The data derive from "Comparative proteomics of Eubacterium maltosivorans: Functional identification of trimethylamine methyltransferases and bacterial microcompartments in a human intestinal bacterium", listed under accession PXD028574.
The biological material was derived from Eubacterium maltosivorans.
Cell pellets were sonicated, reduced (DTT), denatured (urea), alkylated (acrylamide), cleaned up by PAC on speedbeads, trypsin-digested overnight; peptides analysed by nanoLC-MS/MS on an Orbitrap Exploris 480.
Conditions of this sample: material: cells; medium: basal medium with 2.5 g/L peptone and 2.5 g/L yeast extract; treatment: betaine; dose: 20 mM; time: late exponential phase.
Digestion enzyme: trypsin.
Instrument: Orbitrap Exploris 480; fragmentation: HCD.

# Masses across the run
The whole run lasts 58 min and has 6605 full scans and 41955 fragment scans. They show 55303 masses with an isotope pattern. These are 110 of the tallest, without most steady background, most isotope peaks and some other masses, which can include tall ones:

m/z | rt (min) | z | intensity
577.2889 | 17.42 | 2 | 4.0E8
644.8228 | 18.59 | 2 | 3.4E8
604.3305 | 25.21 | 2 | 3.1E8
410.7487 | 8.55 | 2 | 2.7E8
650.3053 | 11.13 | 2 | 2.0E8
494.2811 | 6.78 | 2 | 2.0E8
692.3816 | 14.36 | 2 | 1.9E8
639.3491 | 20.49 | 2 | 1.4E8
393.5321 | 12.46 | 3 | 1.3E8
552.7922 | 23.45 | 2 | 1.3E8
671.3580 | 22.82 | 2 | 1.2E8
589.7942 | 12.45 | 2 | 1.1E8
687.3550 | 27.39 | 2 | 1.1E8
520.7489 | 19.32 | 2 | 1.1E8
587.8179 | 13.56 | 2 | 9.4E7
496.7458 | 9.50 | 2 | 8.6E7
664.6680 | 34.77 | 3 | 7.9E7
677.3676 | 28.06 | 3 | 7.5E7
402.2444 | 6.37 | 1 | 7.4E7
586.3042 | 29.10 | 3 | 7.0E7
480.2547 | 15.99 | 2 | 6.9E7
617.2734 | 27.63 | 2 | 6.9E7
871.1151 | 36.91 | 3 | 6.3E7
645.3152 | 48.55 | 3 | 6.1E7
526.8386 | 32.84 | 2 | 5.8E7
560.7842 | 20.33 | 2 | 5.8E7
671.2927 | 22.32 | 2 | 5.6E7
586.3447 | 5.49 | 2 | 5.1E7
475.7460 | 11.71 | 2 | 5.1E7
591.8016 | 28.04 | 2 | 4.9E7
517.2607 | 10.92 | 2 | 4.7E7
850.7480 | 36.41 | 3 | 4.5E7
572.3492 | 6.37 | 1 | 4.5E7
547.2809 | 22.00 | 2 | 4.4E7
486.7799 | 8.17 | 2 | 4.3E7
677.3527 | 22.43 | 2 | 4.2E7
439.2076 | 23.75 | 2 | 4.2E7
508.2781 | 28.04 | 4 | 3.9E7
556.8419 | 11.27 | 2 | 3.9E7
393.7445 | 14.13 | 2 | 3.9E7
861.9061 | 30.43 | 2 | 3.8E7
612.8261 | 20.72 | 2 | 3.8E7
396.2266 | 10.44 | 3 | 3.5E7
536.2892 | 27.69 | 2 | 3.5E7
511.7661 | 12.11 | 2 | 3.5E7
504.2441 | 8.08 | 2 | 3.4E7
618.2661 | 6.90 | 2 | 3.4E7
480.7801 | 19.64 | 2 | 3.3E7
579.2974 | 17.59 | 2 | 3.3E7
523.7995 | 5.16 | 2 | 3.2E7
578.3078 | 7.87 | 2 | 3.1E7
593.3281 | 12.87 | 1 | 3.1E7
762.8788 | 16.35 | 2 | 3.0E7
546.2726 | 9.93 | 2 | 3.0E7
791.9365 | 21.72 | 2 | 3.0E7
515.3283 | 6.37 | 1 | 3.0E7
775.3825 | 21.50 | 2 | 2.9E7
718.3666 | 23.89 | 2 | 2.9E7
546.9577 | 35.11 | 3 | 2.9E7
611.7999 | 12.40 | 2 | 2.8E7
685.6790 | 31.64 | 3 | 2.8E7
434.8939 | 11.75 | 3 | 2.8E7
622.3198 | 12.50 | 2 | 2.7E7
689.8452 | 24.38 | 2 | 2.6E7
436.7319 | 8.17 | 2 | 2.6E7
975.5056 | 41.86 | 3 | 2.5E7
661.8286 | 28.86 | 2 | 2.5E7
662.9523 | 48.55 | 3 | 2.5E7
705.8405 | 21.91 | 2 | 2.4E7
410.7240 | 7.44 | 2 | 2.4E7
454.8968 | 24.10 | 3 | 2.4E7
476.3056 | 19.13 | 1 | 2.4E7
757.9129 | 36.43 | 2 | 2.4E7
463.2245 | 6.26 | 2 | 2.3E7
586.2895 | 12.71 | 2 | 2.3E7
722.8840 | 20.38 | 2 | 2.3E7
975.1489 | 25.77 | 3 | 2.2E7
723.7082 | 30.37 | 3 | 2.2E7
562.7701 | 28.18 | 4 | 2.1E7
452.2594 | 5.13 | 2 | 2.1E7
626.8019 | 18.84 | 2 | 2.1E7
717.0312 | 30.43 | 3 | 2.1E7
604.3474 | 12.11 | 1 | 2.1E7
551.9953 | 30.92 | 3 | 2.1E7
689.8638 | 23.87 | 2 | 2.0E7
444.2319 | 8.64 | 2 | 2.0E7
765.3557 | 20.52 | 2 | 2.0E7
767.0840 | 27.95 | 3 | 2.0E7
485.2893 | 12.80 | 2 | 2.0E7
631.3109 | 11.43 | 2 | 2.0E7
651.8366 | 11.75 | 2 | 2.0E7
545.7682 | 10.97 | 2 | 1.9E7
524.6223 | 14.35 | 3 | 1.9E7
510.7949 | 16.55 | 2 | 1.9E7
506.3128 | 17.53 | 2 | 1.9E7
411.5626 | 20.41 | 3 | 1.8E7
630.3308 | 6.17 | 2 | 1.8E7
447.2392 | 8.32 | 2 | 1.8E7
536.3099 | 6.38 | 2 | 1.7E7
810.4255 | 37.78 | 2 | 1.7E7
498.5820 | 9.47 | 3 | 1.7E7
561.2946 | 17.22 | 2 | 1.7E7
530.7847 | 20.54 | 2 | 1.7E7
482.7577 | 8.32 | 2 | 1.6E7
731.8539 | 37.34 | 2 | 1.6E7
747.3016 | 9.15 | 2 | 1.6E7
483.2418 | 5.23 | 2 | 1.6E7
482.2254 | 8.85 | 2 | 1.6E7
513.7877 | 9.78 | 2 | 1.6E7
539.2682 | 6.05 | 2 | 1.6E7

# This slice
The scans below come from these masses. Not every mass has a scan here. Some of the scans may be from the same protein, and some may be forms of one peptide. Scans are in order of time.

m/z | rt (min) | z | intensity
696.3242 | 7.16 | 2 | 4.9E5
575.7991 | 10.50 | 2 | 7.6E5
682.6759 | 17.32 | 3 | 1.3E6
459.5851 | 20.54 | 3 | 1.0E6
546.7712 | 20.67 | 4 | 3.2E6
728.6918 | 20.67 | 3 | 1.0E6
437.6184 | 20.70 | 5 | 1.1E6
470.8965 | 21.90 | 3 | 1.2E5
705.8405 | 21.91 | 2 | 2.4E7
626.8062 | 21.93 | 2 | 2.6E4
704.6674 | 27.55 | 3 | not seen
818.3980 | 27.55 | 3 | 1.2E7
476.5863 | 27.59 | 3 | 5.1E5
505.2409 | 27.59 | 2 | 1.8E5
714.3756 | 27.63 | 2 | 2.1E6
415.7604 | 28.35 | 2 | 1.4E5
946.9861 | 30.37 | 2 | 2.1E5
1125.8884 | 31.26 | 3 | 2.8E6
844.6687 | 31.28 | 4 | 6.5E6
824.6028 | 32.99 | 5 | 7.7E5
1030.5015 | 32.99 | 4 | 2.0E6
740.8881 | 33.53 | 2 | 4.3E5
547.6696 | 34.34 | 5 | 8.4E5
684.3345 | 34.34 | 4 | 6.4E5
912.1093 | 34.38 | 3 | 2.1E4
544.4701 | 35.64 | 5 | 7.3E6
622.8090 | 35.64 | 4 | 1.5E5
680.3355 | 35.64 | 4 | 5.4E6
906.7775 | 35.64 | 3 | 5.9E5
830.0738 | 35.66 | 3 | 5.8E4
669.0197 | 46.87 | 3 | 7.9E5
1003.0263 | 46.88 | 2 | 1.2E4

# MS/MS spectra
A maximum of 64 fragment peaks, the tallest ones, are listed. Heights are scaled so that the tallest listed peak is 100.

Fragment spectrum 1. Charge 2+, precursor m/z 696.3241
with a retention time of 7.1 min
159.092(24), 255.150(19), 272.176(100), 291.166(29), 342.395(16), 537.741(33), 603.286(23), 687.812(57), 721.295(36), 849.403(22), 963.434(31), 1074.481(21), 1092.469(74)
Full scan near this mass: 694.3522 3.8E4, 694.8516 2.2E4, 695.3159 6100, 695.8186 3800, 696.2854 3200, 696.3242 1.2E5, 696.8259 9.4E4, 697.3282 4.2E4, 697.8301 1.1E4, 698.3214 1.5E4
What each peak is: y3 +GSK (291.166); y7 (721.295); y8 +K (849.403); y9 +N (963.434); y10 +E (1092.469); y11^2+ +I (603.286); y10-H2O (1074.481); y10-H2O^2+ (537.741); a2 (272.176); precursor-NH3^2+ (687.812); imm. W (159.092)
ID: WIENKDDAEGSK - near certain, 99%
Protein: Pyruvate:ferredoxin oxidoreductase (nifJ, A0A4P9C5U9)

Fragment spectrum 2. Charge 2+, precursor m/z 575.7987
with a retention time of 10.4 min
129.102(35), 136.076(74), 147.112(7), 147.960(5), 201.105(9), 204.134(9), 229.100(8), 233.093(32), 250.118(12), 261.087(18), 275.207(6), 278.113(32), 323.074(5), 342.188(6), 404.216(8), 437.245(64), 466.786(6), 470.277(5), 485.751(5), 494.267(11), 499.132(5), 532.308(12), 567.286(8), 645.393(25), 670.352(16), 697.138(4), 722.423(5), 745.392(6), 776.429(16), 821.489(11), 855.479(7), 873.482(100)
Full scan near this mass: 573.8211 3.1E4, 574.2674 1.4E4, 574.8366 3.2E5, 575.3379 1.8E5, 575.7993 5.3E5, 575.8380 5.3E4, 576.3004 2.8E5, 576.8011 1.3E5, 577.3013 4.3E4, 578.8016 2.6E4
What each peak is: y1 +K (147.112); y2 +G (204.134); y4 +AE (404.216); y5 +K (532.308); y6 +L (645.393); y7 +M (776.429); y8 +P (873.482); y8^2+ (437.245); y9^2+ +N (494.267); b2 +YN (278.113); y1-H2O (129.102); y8-H2O (855.479); y9-NH3^2+ (485.751); b2-NH3 (261.087); a2 (250.118); precursor-NH3^2+ (567.286); int PM-CO (201.105); int PM (229.100); int PMLK (470.277); imm. Y (136.076)
ID: YNPMLKAEGK - near certain, 99%
Protein: Pyruvate:ferredoxin oxidoreductase (nifJ, A0A4P9C5U9)

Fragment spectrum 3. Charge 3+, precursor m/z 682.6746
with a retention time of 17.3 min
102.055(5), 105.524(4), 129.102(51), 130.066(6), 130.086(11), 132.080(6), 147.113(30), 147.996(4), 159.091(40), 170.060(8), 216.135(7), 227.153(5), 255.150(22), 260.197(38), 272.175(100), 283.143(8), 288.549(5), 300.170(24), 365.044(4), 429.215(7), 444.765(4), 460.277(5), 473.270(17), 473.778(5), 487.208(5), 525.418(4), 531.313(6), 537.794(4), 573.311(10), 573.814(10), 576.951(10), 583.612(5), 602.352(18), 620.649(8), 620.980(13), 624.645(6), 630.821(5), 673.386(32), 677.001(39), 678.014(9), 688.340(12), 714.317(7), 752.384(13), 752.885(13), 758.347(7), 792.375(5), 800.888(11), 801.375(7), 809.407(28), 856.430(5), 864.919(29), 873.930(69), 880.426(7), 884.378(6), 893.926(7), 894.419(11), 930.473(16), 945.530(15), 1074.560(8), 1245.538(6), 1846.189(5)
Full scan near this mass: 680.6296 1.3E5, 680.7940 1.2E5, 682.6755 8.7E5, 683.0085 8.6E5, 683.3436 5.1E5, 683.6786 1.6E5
What each peak is: y1 +K (147.113); y2 +L (260.197); y4 +AE (460.277); y5 +A (531.313); y6 +A (602.352); y7 +A (673.386); y9^2+ +SK (444.765); y10 +G (945.530); y10^2+ (473.270); y11^2+ +E (537.794); y12^2+ +A (573.311); y13^2+ +D (630.821); y14^2+ +D (688.340); y15^2+ +K (752.384); y16^2+ +N (809.407); y17^2+ +E (873.930); y18^2+ +I (930.473); y18^3+ (620.649); b2 +WI (300.170); b3 +E (429.215); b11 (1245.538); b14^2+ +KAA (758.347); b17^2+ +AAE (893.926); y1-H2O (129.102); y1-NH3 (130.086); y16-NH3^2+ (800.888); y17-H2O^2+ (864.919); b7-NH3 (884.378); b13-NH3^2+ (714.317); a2 (272.175); precursor-NH3^3+ (677.001); int SK (216.135); imm. E (102.055); imm. W (159.091); y12^2+ iso1 (573.814); y18^3+ iso1 (620.980); y15^2+ iso1 (752.885); b17^2+ iso1 (894.419)
ID: WIENKDDAEGSKAAAAELK - near certain, 99%
Protein: Pyruvate:ferredoxin oxidoreductase (nifJ, A0A4P9C5U9)

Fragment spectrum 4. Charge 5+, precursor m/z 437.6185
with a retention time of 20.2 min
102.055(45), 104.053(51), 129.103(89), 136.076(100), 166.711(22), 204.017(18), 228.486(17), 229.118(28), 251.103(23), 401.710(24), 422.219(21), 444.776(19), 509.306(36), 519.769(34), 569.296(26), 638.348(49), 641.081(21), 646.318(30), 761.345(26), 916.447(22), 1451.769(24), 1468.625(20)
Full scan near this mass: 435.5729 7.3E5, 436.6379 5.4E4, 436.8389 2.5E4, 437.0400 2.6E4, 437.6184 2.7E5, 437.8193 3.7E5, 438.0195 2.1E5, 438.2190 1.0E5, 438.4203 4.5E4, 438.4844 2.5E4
What each peak is: y4 (509.306); y5 +E (638.348); b10^2+ (569.296); y1-H2O (129.103); int EV (229.118); imm. E (102.055); imm. M (104.053); imm. Y (136.076)
ID: TSHEVQKVEVMDYEAYKK - very likely, 90%
Protein: Pyruvate:ferredoxin oxidoreductase (nifJ, A0A4P9C5U9)

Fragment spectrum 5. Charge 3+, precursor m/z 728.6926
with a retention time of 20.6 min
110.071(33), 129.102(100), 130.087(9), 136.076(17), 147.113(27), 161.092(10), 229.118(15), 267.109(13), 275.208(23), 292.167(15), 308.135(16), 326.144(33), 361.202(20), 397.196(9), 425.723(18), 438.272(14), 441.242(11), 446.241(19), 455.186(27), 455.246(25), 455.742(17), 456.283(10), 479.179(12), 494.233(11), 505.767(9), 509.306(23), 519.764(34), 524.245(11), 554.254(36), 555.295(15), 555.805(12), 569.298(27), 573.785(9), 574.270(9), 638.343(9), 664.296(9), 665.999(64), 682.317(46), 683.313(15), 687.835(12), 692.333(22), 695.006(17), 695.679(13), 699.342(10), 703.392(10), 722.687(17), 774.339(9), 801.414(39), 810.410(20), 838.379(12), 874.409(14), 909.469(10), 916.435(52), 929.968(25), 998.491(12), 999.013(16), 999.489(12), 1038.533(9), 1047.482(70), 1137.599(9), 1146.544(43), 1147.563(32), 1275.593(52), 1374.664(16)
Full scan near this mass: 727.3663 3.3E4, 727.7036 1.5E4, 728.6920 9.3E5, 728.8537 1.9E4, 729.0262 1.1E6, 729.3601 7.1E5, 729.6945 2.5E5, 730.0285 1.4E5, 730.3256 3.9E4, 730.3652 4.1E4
The same neutral mass as scan 4, in a different charge state and at about the same time. The peaks in common include scan 4's b10^2+, y4 and y5.
What each peak is: y1 +K (147.113); y2 +K (275.208); y3 +Y (438.272); y4 +A (509.306); y5 +E (638.343); y6 +Y (801.414); y7 +D (916.435); y8 +M (1047.482); y8^2+ (524.245); y9 +V (1146.544); y9^2+ (573.785); y10 +E (1275.593); y11 +V (1374.664); y11^2+ (687.835); y15^2+ (929.968); y16^2+ +H (998.491); y16^3+ (665.999); y17^3+ +S (695.006); b3 +TSH (326.144); b4 +E (455.186); b5 +V (554.254); b6 +Q (682.317); b7 +K (810.410); b8 +V (909.469); b8^2+ (455.246); b9 +E (1038.533); b9^2+ (519.764); b10 +V (1137.599); b10^2+ (569.298); b12^2+ +MD (692.333); b14^2+ +YE (838.379); y1-H2O (129.102); y1-NH3 (130.087); b3-H2O (308.135); b6-H2O (664.296); b7-NH3^2+ (397.196); b8-H2O^2+ (446.241); a2 (161.092); precursor-H2O^3+ (722.687); int EV (229.118); int HE (267.109); int YK (292.167); int KVEV (456.283); int DYEA (479.179); int HEVQ (494.233); imm. H (110.071); imm. Y (136.076)
ID: TSHEVQKVEVMDYEAYKK - near certain, 99%
Protein: Pyruvate:ferredoxin oxidoreductase (nifJ, A0A4P9C5U9)

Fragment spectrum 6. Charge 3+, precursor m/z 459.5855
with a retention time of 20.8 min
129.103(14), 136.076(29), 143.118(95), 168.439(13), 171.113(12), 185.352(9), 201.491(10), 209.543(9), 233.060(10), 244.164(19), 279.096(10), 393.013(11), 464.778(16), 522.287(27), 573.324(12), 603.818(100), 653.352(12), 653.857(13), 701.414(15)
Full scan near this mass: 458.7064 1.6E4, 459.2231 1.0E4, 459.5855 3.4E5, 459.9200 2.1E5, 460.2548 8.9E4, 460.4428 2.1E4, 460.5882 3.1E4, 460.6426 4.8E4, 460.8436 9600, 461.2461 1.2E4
What each peak is: y2 +PK (244.164); y5 +LDT (573.324); y6 +K (701.414); y8^2+ +NL (464.778); y9^2+ +D (522.287); y10^2+ +Y (603.818); y11^2+ +V (653.352); b2 +AV (171.113); y1-H2O (129.103); a2 (143.118); int YD (279.096); imm. Y (136.076); y11^2+ iso1 (653.857)
ID: AVYDNLKLDTPK - near certain, 99%
Protein: Pyruvate:ferredoxin oxidoreductase (nifJ, A0A4P9C5U9)

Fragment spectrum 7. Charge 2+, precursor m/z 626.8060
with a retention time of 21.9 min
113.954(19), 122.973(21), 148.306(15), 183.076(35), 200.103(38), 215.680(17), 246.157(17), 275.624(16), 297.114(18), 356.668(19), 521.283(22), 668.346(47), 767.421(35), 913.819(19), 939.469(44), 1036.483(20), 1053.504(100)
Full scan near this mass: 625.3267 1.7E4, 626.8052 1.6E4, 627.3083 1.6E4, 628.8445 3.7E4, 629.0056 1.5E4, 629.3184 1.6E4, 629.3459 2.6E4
What each peak is: y2 +AR (246.157); y4 +FQ (521.283); y5 +F (668.346); y6 +V (767.421); y8 +GD (939.469); y9 +N (1053.504); b2 +AQ (200.103); y9-NH3 (1036.483); b2-NH3 (183.076)
ID: AQNGDVFFQAR - near certain, 99%
Protein: Pyruvate:ferredoxin oxidoreductase (nifJ, A0A4P9C5U9)

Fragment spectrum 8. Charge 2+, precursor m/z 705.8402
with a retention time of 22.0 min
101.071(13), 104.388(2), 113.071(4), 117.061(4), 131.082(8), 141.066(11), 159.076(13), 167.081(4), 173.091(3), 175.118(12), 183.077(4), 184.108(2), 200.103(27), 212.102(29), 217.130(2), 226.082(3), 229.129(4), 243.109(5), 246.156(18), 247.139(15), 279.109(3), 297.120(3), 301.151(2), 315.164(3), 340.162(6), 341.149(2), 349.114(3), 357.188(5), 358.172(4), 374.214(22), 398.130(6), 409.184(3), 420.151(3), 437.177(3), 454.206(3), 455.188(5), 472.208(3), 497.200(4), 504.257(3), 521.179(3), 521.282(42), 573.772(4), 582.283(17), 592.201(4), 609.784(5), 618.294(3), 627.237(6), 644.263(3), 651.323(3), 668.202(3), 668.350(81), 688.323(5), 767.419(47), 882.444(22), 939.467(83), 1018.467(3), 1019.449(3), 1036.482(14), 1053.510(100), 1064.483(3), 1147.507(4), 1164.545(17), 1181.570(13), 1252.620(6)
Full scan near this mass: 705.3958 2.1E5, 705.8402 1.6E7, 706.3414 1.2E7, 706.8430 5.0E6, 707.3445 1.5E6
Relative to scan 7, the neutral mass is about 158.07 Da heavier. The two peak together, so the shorter may have broken off the longer in the ion source. Recurring here: that scan's y2, y4, y5, y6, y8 and y9. Moved by the same mass: that scan's b2 to 358.172 (b4 here).
What each peak is: y1 +R (175.118); y2 +A (246.156); y3 +Q (374.214); y4 +F (521.282); y5 +F (668.350); y6 +V (767.419); y7 +D (882.444); y8 +G (939.467); y9 +N (1053.510); y10 +Q (1181.570); b2 +GT (159.076); b4 +AQ (358.172); b7 +NGD (644.263); y2-NH3 (229.129); y3-NH3 (357.188); y4-NH3 (504.257); y5-NH3 (651.323); y9-NH3 (1036.482); y10-NH3 (1164.545); y10-H2O^2+ (582.283); y11-NH3^2+ (618.294); b2-H2O (141.066); b3-H2O (212.102); b4-H2O (340.162); b4-NH3 (341.149); b5-H2O (454.206); b5-NH3 (455.188); b7-NH3 (627.237); b10-H2O (1019.449); b11-H2O (1147.507); a2 (131.082); int TA (173.091); int AQ (200.103); int QN (243.109); int TAQ (301.151); imm. Q (101.071)
ID: GTAQNGDVFFQAR - near certain, 99%
Protein: Pyruvate:ferredoxin oxidoreductase (nifJ, A0A4P9C5U9)

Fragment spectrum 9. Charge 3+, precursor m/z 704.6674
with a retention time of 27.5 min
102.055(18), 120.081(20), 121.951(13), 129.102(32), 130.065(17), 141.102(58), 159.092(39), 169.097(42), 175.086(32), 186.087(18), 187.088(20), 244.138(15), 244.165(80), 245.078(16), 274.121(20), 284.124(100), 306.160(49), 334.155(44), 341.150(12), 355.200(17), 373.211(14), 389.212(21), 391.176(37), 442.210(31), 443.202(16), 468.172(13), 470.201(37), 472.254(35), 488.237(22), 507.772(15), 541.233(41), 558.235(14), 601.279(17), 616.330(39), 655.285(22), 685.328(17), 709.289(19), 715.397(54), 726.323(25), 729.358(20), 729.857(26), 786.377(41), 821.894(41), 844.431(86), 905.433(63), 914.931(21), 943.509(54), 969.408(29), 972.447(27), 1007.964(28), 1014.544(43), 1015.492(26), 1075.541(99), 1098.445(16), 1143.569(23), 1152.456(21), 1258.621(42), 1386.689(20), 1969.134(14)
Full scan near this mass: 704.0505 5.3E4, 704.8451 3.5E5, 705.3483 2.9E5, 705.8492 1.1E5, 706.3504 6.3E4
What each peak is: y2 +PK (244.165); y3 +E (373.211); y4 +D (488.237); y5 +K (616.330); y6 +V (715.397); y7 +E (844.431); y8 +V (943.509); y8^2+ (472.254); y9 +A (1014.544); y9^2+ (507.772); y10 +E (1143.569); y11 +D (1258.621); y12 +Q (1386.689); y13^2+ +A (729.358); y14^2+ +N (786.377); y15^2+ +A (821.894); y16^2+ +W (914.931); y17^2+ +D (972.447); y18^2+ +A (1007.964); b2 +PA (169.097); b3 +D (284.124); b4 +W (470.201); b5 +A (541.233); b6 +N (655.285); b7 +A (726.323); b9 +QD (969.408); b10 +E (1098.445); y1-H2O (129.102); y3-H2O (355.200); y12-NH3^2+ (685.328); b7-NH3 (709.289); b11-NH3 (1152.456); a2 (141.102); a4 (442.210); int AN (186.087); int DE (245.078); int WANA (443.202); imm. E (102.055); imm. W (159.092); y13^2+ iso1 (729.857)
ID: PADWANAQDEAVEVKDEPK - near certain, 99%
Protein: Pyruvate:ferredoxin oxidoreductase (nifJ, A0A4P9C5U9)

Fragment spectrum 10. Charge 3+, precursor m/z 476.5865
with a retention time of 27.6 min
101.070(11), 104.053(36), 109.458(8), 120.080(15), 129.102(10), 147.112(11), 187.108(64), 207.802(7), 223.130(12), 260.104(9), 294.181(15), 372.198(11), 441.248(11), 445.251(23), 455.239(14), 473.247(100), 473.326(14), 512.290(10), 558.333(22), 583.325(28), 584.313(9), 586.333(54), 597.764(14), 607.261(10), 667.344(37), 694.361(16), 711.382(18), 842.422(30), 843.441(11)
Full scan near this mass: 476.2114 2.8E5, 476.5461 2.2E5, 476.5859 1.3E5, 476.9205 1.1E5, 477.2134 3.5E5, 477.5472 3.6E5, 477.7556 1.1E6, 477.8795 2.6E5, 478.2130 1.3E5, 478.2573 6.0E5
What each peak is: y1 +K (147.112); y2 +F (294.181); y3 +F (441.248); y4 +A (512.290); y5 +A (583.325); y6 +Q (711.382); y7 +M (842.422); b3 +RTN (372.198); b4 +T (473.247); b5 +I (586.333); y1-H2O (129.102); y6-NH3 (694.361); b4-H2O (455.239); a4 (445.251); a5 (558.333); int MQ (260.104); imm. Q (101.070); imm. M (104.053); imm. F (120.080)
ID: RTNTIMQAAFFK - near certain, 99%
Protein: Pyruvate:ferredoxin oxidoreductase (nifJ, A0A4P9C5U9)

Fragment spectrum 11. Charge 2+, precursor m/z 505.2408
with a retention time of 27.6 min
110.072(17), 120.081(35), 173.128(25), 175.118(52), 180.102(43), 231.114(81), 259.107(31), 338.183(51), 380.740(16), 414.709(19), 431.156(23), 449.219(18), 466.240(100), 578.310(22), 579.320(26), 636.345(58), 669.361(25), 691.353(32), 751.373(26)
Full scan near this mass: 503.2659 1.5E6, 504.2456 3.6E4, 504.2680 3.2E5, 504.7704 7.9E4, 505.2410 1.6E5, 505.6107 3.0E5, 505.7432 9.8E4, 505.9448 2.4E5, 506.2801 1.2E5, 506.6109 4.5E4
What each peak is: y1 +R (175.118); y2 +Y (338.183); y3 +Q (466.240); y4 +L (579.320); y5 +G (636.345); y6 +D (751.373); b2 +[-17.0265]-QF (259.107); b4 +DG (431.156); a2 (231.114); imm. F (120.081)
ID: [-17.0265]-QFDGLQYR - near certain, 99%
Protein: Pyruvate:ferredoxin oxidoreductase (nifJ, A0A4P9C5U9)

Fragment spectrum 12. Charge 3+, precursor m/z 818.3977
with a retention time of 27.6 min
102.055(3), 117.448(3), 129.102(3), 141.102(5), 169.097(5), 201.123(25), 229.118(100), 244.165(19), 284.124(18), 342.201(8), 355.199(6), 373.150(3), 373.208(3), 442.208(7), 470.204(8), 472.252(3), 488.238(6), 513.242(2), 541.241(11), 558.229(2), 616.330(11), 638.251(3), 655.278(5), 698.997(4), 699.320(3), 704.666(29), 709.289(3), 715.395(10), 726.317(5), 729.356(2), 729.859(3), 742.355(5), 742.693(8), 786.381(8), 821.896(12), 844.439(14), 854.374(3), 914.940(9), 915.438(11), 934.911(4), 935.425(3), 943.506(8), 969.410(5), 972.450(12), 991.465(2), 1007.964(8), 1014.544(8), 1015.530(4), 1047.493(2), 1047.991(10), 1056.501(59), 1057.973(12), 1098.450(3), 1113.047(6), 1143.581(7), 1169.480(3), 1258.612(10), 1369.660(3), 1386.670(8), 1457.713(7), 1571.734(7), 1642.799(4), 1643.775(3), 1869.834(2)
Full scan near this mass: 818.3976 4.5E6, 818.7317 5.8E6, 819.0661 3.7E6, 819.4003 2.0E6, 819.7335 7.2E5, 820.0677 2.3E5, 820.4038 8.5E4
Against scan 9, the neutral mass is about 341.19 Da heavier. The peaks in common include scan 9's y11, y12, y13^2+, y14^2+, y15^2+, y16^2+, y17^2+ and y18^2+.
What each peak is: y2 +PK (244.165); y3 +E (373.208); y4 +D (488.238); y5 +K (616.330); y6 +V (715.395); y7 +E (844.439); y8 +V (943.506); y8^2+ (472.252); y9 +A (1014.544); y10 +E (1143.581); y11 +D (1258.612); y12 +Q (1386.670); y13 +A (1457.713); y13^2+ (729.356); y14 +N (1571.734); y14^2+ (786.381); y15 +A (1642.799); y15^2+ (821.896); y16^2+ +W (914.940); y17^2+ +D (972.450); y18^2+ +A (1007.964); y19^2+ +P (1056.501); y19^3+ (704.666); y20^2+ +I (1113.047); y20^3+ (742.355); b2 +VE (229.118); b3 +I (342.201); y1-H2O (129.102); y3-H2O (355.199); y12-NH3 (1369.660); y19-H2O^2+ (1047.493); y19-NH3^2+ (1047.991); a2 (201.123); int PA-CO (141.102); int PA (169.097); int PAD (284.124); int ADW (373.150); int PADW (470.204); int PADWA (541.241); int PADWAN (655.278); imm. E (102.055); y13^2+ iso1 (729.859); y20^3+ iso1 (742.693); y16^2+ iso1 (915.438)
ID: VEIPADWANAQDEAVEVKDEPK - near certain, 99%
Protein: Pyruvate:ferredoxin oxidoreductase (nifJ, A0A4P9C5U9)

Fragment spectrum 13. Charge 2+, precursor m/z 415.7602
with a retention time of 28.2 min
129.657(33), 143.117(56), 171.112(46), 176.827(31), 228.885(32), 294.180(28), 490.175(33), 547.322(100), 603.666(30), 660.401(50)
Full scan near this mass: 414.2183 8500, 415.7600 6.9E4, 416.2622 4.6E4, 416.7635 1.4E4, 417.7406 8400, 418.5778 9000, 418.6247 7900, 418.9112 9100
What each peak is: y2 +FK (294.180); y5 +PGV (547.322); y6 +L (660.401); b2 +GI (171.112); a2 (143.117)
ID: GILPGVFK - very likely, 90%
Protein: Glutamate/gamma-aminobutyrate antiporter (gadC, A0A4P9CEC9)

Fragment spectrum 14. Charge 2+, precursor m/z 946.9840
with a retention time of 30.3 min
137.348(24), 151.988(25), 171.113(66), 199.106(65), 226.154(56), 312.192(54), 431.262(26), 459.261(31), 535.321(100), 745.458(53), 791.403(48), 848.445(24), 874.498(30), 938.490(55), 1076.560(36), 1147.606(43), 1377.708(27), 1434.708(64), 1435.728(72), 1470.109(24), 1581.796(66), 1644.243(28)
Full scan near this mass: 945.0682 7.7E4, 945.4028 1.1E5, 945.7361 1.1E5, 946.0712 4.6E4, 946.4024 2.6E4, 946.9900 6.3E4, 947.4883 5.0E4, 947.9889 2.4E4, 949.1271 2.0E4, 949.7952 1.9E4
What each peak is: none
ID: no reliable match

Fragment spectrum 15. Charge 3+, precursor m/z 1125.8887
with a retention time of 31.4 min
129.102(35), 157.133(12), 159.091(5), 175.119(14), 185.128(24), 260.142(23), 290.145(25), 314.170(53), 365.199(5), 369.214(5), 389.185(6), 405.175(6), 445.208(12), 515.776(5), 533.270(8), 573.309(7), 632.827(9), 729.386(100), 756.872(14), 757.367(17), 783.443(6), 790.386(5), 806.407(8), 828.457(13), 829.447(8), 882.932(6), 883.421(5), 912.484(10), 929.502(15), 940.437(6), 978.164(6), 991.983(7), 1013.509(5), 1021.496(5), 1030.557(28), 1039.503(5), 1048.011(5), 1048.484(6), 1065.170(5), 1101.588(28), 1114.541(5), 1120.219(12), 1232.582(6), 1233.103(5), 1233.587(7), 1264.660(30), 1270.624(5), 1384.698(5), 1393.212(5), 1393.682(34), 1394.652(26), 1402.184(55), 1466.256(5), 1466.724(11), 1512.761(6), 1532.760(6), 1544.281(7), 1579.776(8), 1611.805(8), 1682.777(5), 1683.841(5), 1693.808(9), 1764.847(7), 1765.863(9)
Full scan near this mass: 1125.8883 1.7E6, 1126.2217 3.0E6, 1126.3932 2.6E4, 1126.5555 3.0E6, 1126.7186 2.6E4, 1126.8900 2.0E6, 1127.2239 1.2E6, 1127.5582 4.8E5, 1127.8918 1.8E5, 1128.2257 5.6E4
What each peak is: y1 +R (175.119); y2 +D (290.145); y3 +D (405.175); y4 +K (533.270); y6 +PV (729.386); y6^2+ (365.199); y7 +V (828.457); y8 +T (929.502); y9 +T (1030.557); y9^2+ (515.776); y10 +A (1101.588); y11 +Y (1264.660); y11^2+ (632.827); y12 +E (1393.682); y13 +W (1579.776); y13^2+ (790.386); y14 +N (1693.808); y15 +A (1764.847); y15^2+ (882.932); y21^2+ (1232.582); y24^2+ +PLE (1402.184); y25^2+ +K (1466.256); y26^3+ +M (1021.496); b2 +AL (185.128); b3 +E (314.170); b4 +M (445.208); b5 +K (573.309); b7 +PL (783.443); b8 +E (912.484); b11 +TQE (1270.624); b12 +N (1384.698); b13 +Q (1512.761); b13^2+ (756.872); b14 +V (1611.805); b14^2+ (806.407); b17^2+ +ANW (991.983); y9-NH3 (1013.509); b18-NH3^2+ (1048.011); a2 (157.133); precursor-NH3^3+ (1120.219); int MK (260.142); int EMK (389.185); imm. W (159.091); y15 iso1 (1765.863)
ID: ALEMKPLETQENQVANWEYATTVPVKDDR - near certain, 99%
Protein: Pyruvate:ferredoxin oxidoreductase (nifJ, A0A4P9C5U9)

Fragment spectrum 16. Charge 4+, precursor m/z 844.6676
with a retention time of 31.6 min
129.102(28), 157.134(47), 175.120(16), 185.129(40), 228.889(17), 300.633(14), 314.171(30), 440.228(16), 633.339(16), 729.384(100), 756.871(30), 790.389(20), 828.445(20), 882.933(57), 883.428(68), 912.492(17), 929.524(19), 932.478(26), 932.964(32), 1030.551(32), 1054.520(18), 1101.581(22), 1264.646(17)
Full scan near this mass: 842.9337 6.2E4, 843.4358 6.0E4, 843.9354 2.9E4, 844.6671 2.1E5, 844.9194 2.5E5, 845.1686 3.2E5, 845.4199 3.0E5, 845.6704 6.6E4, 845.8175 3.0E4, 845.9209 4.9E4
The same neutral mass as scan 15, at another charge and at about the same time. The peaks in common include that scan's y1, y6, y7, y9, y10, y11, y13^2+ and y15^2+.
What each peak is: y1 +R (175.120); y6 (729.384); y7 +V (828.445); y9 +TT (1030.551); y10 +A (1101.581); y11 +Y (1264.646); y13^2+ +WE (790.389); y15^2+ +AN (882.933); y16^2+ +V (932.478); b2 +AL (185.129); b3 +E (314.171); b8 (912.492); b13^2+ (756.871); a2 (157.134); y15^2+ iso1 (883.428)
ID: ALEMKPLETQENQVANWEYATTVPVKDDR - very likely, 90%
Protein: Pyruvate:ferredoxin oxidoreductase (nifJ, A0A4P9C5U9)

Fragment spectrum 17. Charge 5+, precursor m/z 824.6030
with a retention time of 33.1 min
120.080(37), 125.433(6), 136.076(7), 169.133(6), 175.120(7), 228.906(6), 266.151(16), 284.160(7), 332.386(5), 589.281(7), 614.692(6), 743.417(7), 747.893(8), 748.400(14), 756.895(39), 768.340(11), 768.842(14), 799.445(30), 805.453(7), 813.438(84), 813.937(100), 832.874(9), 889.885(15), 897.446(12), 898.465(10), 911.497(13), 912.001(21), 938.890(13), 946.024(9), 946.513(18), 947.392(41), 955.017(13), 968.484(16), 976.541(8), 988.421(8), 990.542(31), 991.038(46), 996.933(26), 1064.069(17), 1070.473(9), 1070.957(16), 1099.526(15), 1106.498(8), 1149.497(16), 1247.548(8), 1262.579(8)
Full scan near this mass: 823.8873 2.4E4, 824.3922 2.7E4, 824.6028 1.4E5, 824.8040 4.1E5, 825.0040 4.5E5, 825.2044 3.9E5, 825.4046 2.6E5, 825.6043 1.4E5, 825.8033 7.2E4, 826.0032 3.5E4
What each peak is: y1 +R (175.120); y8 (897.446); y9 +A (968.484); y10 +M (1099.526); y11 +Y (1262.579); y14^2+ +DGT (768.340); y15^2+ +E (832.874); y16^2+ +N (889.885); y17^2+ +D (947.392); y18^2+ +V (996.933); y19^2+ +F (1070.473); y21^2+ +SA (1149.497); y23^2+ +PV (1247.548); b13^2+ (756.895); b14^2+ +I (813.438); b16^2+ +PV (911.497); b17^2+ +S (955.017); b18^2+ +A (990.542); b19^2+ +F (1064.069); y17-NH3^2+ (938.890); y18-NH3^2+ (988.421); b7-NH3 (805.453); b13-H2O^2+ (747.893); b13-NH3^2+ (748.400); b17-H2O^2+ (946.024); b17-NH3^2+ (946.513); int PVS-H2O (266.151); int PVS (284.160); imm. F (120.080); imm. Y (136.076); y14^2+ iso1 (768.842); b14^2+ iso1 (813.937); b16^2+ iso1 (912.001); b18^2+ iso1 (991.038)
ID: EILRPVNRFEGNSIPVSAFVDNEDGTYMAGSSAYEKR - very likely, 90%
Protein: Pyruvate:ferredoxin oxidoreductase (nifJ, A0A4P9C5U9)

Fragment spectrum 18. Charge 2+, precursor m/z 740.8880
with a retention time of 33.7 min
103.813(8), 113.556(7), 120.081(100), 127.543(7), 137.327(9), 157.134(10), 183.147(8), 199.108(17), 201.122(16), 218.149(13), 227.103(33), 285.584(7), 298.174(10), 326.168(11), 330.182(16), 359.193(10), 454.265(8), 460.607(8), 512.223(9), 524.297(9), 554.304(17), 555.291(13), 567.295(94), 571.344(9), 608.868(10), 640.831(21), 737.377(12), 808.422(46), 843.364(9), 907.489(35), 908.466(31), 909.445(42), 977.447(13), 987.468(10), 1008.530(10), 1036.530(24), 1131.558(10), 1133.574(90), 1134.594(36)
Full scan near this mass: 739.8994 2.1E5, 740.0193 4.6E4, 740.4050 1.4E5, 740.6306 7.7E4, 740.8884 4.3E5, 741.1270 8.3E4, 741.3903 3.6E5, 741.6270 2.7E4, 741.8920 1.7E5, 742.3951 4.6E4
What each peak is: y2 +AK (218.149); y6 (737.377); y7 +A (808.422); y8 +V (907.489); y9 +E (1036.530); y10 +P (1133.574); y10^2+ (567.295); y11^2+ +F (640.831); b2 +LS (201.122); b9 (987.468); b3-H2O (330.182); int PE-CO (199.108); int PE (227.103); int PEV (326.168); imm. F (120.081)
ID: LSFPEVADQLYAK - near certain, 99%
Protein: Pyruvate:ferredoxin oxidoreductase (nifJ, A0A4P9C5U9)

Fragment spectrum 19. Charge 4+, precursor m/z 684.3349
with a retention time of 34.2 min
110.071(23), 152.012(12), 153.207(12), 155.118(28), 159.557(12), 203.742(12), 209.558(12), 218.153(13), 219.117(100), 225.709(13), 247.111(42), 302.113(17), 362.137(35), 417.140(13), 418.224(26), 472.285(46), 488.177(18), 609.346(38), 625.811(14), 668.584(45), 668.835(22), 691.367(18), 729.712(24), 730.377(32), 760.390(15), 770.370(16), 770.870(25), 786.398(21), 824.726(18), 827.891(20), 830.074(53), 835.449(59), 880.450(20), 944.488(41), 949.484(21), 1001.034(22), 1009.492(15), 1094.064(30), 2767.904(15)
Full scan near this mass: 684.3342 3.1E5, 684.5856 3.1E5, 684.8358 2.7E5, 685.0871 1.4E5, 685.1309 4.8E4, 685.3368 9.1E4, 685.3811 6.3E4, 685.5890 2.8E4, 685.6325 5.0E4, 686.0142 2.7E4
What each peak is: y4 (472.285); y5 +H (609.346); y7 +PE (835.449); y7^2+ (418.224); y8 +N (949.484); y15^2+ (880.450); y16^2+ +Q (944.488); y17^2+ +I (1001.034); y18^3+ +A (691.367); y19^2+ +D (1094.064); y19^3+ (729.712); y21^3+ +DW (830.074); b2 +M[+15.9949]V (247.111); b3 +D (362.137); b14-H2O^2+ (827.891); a2 (219.117); int DW (302.113); int DWD (417.140); int DWDA (488.177); imm. H (110.071)
ID: M[+15.9949]VDWDAIQAFRDHALNPEHPVTR - near certain, 99%
Protein: Pyruvate:ferredoxin oxidoreductase (nifJ, A0A4P9C5U9)

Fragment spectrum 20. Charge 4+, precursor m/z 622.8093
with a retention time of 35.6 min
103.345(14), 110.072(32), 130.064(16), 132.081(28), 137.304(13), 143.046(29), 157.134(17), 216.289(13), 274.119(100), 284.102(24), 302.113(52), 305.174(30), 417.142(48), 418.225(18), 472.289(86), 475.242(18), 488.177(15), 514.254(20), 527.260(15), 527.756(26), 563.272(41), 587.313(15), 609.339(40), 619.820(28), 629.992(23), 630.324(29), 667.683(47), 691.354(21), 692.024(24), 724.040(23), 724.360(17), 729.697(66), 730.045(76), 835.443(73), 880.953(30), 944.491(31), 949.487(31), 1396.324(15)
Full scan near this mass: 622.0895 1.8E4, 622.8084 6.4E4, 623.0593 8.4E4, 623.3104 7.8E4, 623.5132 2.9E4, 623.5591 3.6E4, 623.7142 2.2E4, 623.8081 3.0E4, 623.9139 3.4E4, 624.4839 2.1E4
Relative to scan 19, the neutral mass is about 246.10 Da lighter. Shared peaks include that scan's y4, y5, y7, y7^2+, y8, y16^2+, y18^3+ and y19^3+.
What each peak is: y4 (472.289); y5 +H (609.339); y5^2+ (305.174); y7 +PE (835.443); y7^2+ (418.225); y8 +N (949.487); y8^2+ (475.242); y15^3+ (587.313); y16^2+ +Q (944.491); y16^3+ (629.992); y17^3+ +I (667.683); y18^3+ +A (691.354); y19^3+ +D (729.697); b2 +DW (302.113); b3 +D (417.142); b4 +A (488.177); b2-H2O (284.102); a2 (274.119); imm. H (110.072); y16^3+ iso1 (630.324)
ID: DWDAIQAFRDHALNPEHPVTR - very likely, 90%
Protein: Pyruvate:ferredoxin oxidoreductase (nifJ, A0A4P9C5U9)

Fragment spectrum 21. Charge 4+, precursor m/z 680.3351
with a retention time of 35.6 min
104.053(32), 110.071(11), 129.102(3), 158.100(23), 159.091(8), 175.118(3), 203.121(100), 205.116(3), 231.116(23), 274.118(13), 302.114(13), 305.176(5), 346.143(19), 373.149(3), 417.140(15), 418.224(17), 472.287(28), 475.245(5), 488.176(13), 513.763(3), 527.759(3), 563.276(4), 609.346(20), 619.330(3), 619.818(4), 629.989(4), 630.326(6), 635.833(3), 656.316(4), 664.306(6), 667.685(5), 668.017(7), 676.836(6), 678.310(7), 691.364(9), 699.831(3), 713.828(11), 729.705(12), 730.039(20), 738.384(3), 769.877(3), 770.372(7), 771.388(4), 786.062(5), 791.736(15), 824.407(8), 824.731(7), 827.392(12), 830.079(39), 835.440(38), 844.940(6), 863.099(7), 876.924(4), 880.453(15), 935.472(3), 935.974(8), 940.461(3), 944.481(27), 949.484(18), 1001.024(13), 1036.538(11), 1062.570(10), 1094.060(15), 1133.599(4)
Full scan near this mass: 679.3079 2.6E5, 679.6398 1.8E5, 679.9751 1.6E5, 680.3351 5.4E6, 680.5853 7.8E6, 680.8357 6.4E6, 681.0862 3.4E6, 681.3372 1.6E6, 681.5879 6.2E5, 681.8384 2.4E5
Compared with scan 19, the neutral mass is about 16.00 Da lighter. Recurring here: that scan's y8, y15^2+, y16^2+, y17^2+, y18^3+, y19^2+, y19^3+ and y21^3+. Shifted by that mass: scan 19's b2 to 231.116, b3 to 346.143.
What each peak is: y1 +R (175.118); y4 +PVT (472.287); y5 +H (609.346); y5^2+ (305.176); y6 +E (738.384); y7 +P (835.440); y7^2+ (418.224); y8 +N (949.484); y8^2+ (475.245); y9 +L (1062.570); y10 +A (1133.599); y11^2+ +H (635.833); y14^2+ +FRD (844.940); y15^2+ +A (880.453); y16^2+ +Q (944.481); y16^3+ (629.989); y17^2+ +I (1001.024); y17^3+ (667.685); y18^2+ +A (1036.538); y18^3+ (691.364); y19^2+ +D (1094.060); y19^3+ (729.705); y20^3+ +W (791.736); y21^3+ +D (830.079); y22^3+ +V (863.099); b2 +MV (231.116); b3 +D (346.143); y16-H2O^2+ (935.472); y16-NH3^2+ (935.974); a2 (203.121); int DW-CO (274.118); int DW (302.114); int WDA (373.149); int DWD (417.140); int DWDA (488.176); imm. M (104.053); imm. H (110.071); imm. W (159.091); y16^3+ iso1 (630.326); y17^3+ iso1 (668.017); y19^3+ iso1 (730.039)
ID: MVDWDAIQAFRDHALNPEHPVTR - near certain, 99%
Protein: Pyruvate:ferredoxin oxidoreductase (nifJ, A0A4P9C5U9)

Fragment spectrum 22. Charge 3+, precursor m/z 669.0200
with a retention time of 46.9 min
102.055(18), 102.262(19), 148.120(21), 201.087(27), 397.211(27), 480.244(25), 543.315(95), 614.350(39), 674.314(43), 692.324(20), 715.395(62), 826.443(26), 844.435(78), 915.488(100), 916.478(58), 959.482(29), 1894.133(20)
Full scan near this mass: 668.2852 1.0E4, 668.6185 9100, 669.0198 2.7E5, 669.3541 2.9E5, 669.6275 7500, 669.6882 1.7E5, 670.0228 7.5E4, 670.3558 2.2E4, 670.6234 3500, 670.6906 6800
What each peak is: y5 (543.315); y6 +A (614.350); y7 +T (715.395); y8 +E (844.435); y9 +A (915.488); b6 (692.324); y8-H2O (826.443); b4-H2O (397.211); b6-H2O (674.314); b9-H2O (959.482); a1 (102.055); int AE (201.087)
ID: ETIANYLTAIAETAPEAVK - very likely, 90%
Protein: Pyruvate:ferredoxin oxidoreductase (nifJ, A0A4P9C5U9)

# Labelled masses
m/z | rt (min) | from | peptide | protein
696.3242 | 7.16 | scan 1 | WIENKDDAEGSK | nifJ
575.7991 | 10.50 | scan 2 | YNPMLKAEGK | nifJ
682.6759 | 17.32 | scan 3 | WIENKDDAEGSKAAAAELK | nifJ
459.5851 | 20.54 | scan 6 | AVYDNLKLDTPK | nifJ
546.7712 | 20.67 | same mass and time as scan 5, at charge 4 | TSHEVQKVEVMDYEAYKK | nifJ
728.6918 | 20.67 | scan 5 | TSHEVQKVEVMDYEAYKK | nifJ
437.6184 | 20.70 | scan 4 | TSHEVQKVEVMDYEAYKK | nifJ
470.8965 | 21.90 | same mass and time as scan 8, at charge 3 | GTAQNGDVFFQAR | nifJ
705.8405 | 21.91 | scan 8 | GTAQNGDVFFQAR | nifJ
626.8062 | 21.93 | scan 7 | AQNGDVFFQAR | nifJ
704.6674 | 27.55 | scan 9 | PADWANAQDEAVEVKDEPK | nifJ
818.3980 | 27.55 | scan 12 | VEIPADWANAQDEAVEVKDEPK | nifJ
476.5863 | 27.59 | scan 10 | RTNTIMQAAFFK | nifJ
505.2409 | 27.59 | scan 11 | [-17.0265]-QFDGLQYR | nifJ
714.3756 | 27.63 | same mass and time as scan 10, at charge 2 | RTNTIMQAAFFK | nifJ
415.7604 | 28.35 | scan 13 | GILPGVFK | gadC
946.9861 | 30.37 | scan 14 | unlabelled | -
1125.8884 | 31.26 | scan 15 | ALEMKPLETQENQVANWEYATTVPVKDDR | nifJ
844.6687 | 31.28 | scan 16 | ALEMKPLETQENQVANWEYATTVPVKDDR | nifJ
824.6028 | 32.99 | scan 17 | EILRPVNRFEGNSIPVSAFVDNEDGTYMAGSSAYEKR | nifJ
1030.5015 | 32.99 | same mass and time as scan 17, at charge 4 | EILRPVNRFEGNSIPVSAFVDNEDGTYMAGSSAYEKR | nifJ
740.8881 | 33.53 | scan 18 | LSFPEVADQLYAK | nifJ
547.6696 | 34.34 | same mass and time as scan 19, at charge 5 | M[+15.9949]VDWDAIQAFRDHALNPEHPVTR | nifJ
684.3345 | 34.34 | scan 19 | M[+15.9949]VDWDAIQAFRDHALNPEHPVTR | nifJ
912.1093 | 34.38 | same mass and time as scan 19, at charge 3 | M[+15.9949]VDWDAIQAFRDHALNPEHPVTR | nifJ
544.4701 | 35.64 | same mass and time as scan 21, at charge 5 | MVDWDAIQAFRDHALNPEHPVTR | nifJ
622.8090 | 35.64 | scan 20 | DWDAIQAFRDHALNPEHPVTR | nifJ
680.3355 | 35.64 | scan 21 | MVDWDAIQAFRDHALNPEHPVTR | nifJ
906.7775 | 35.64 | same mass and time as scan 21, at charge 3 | MVDWDAIQAFRDHALNPEHPVTR | nifJ
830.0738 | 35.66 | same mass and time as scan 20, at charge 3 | DWDAIQAFRDHALNPEHPVTR | nifJ
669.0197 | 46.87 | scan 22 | ETIANYLTAIAETAPEAVK | nifJ
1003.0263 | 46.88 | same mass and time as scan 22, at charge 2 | ETIANYLTAIAETAPEAVK | nifJ

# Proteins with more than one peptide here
- Scans 1, 2, 3, 4, 5, 6, 7, 8, 9, 10, 11, 12, 15, 16, 17, 18, 19, 20, 21 and 22: 17 peptides of Pyruvate:ferredoxin oxidoreductase (nifJ, A0A4P9C5U9). These scans cover residues 176-229, 376-387, 556-567, 616-637, 641-677, 732-739, 763-791, 889-907, 913-931, 1107-1116 and 1146-1158 of its 1178 residues.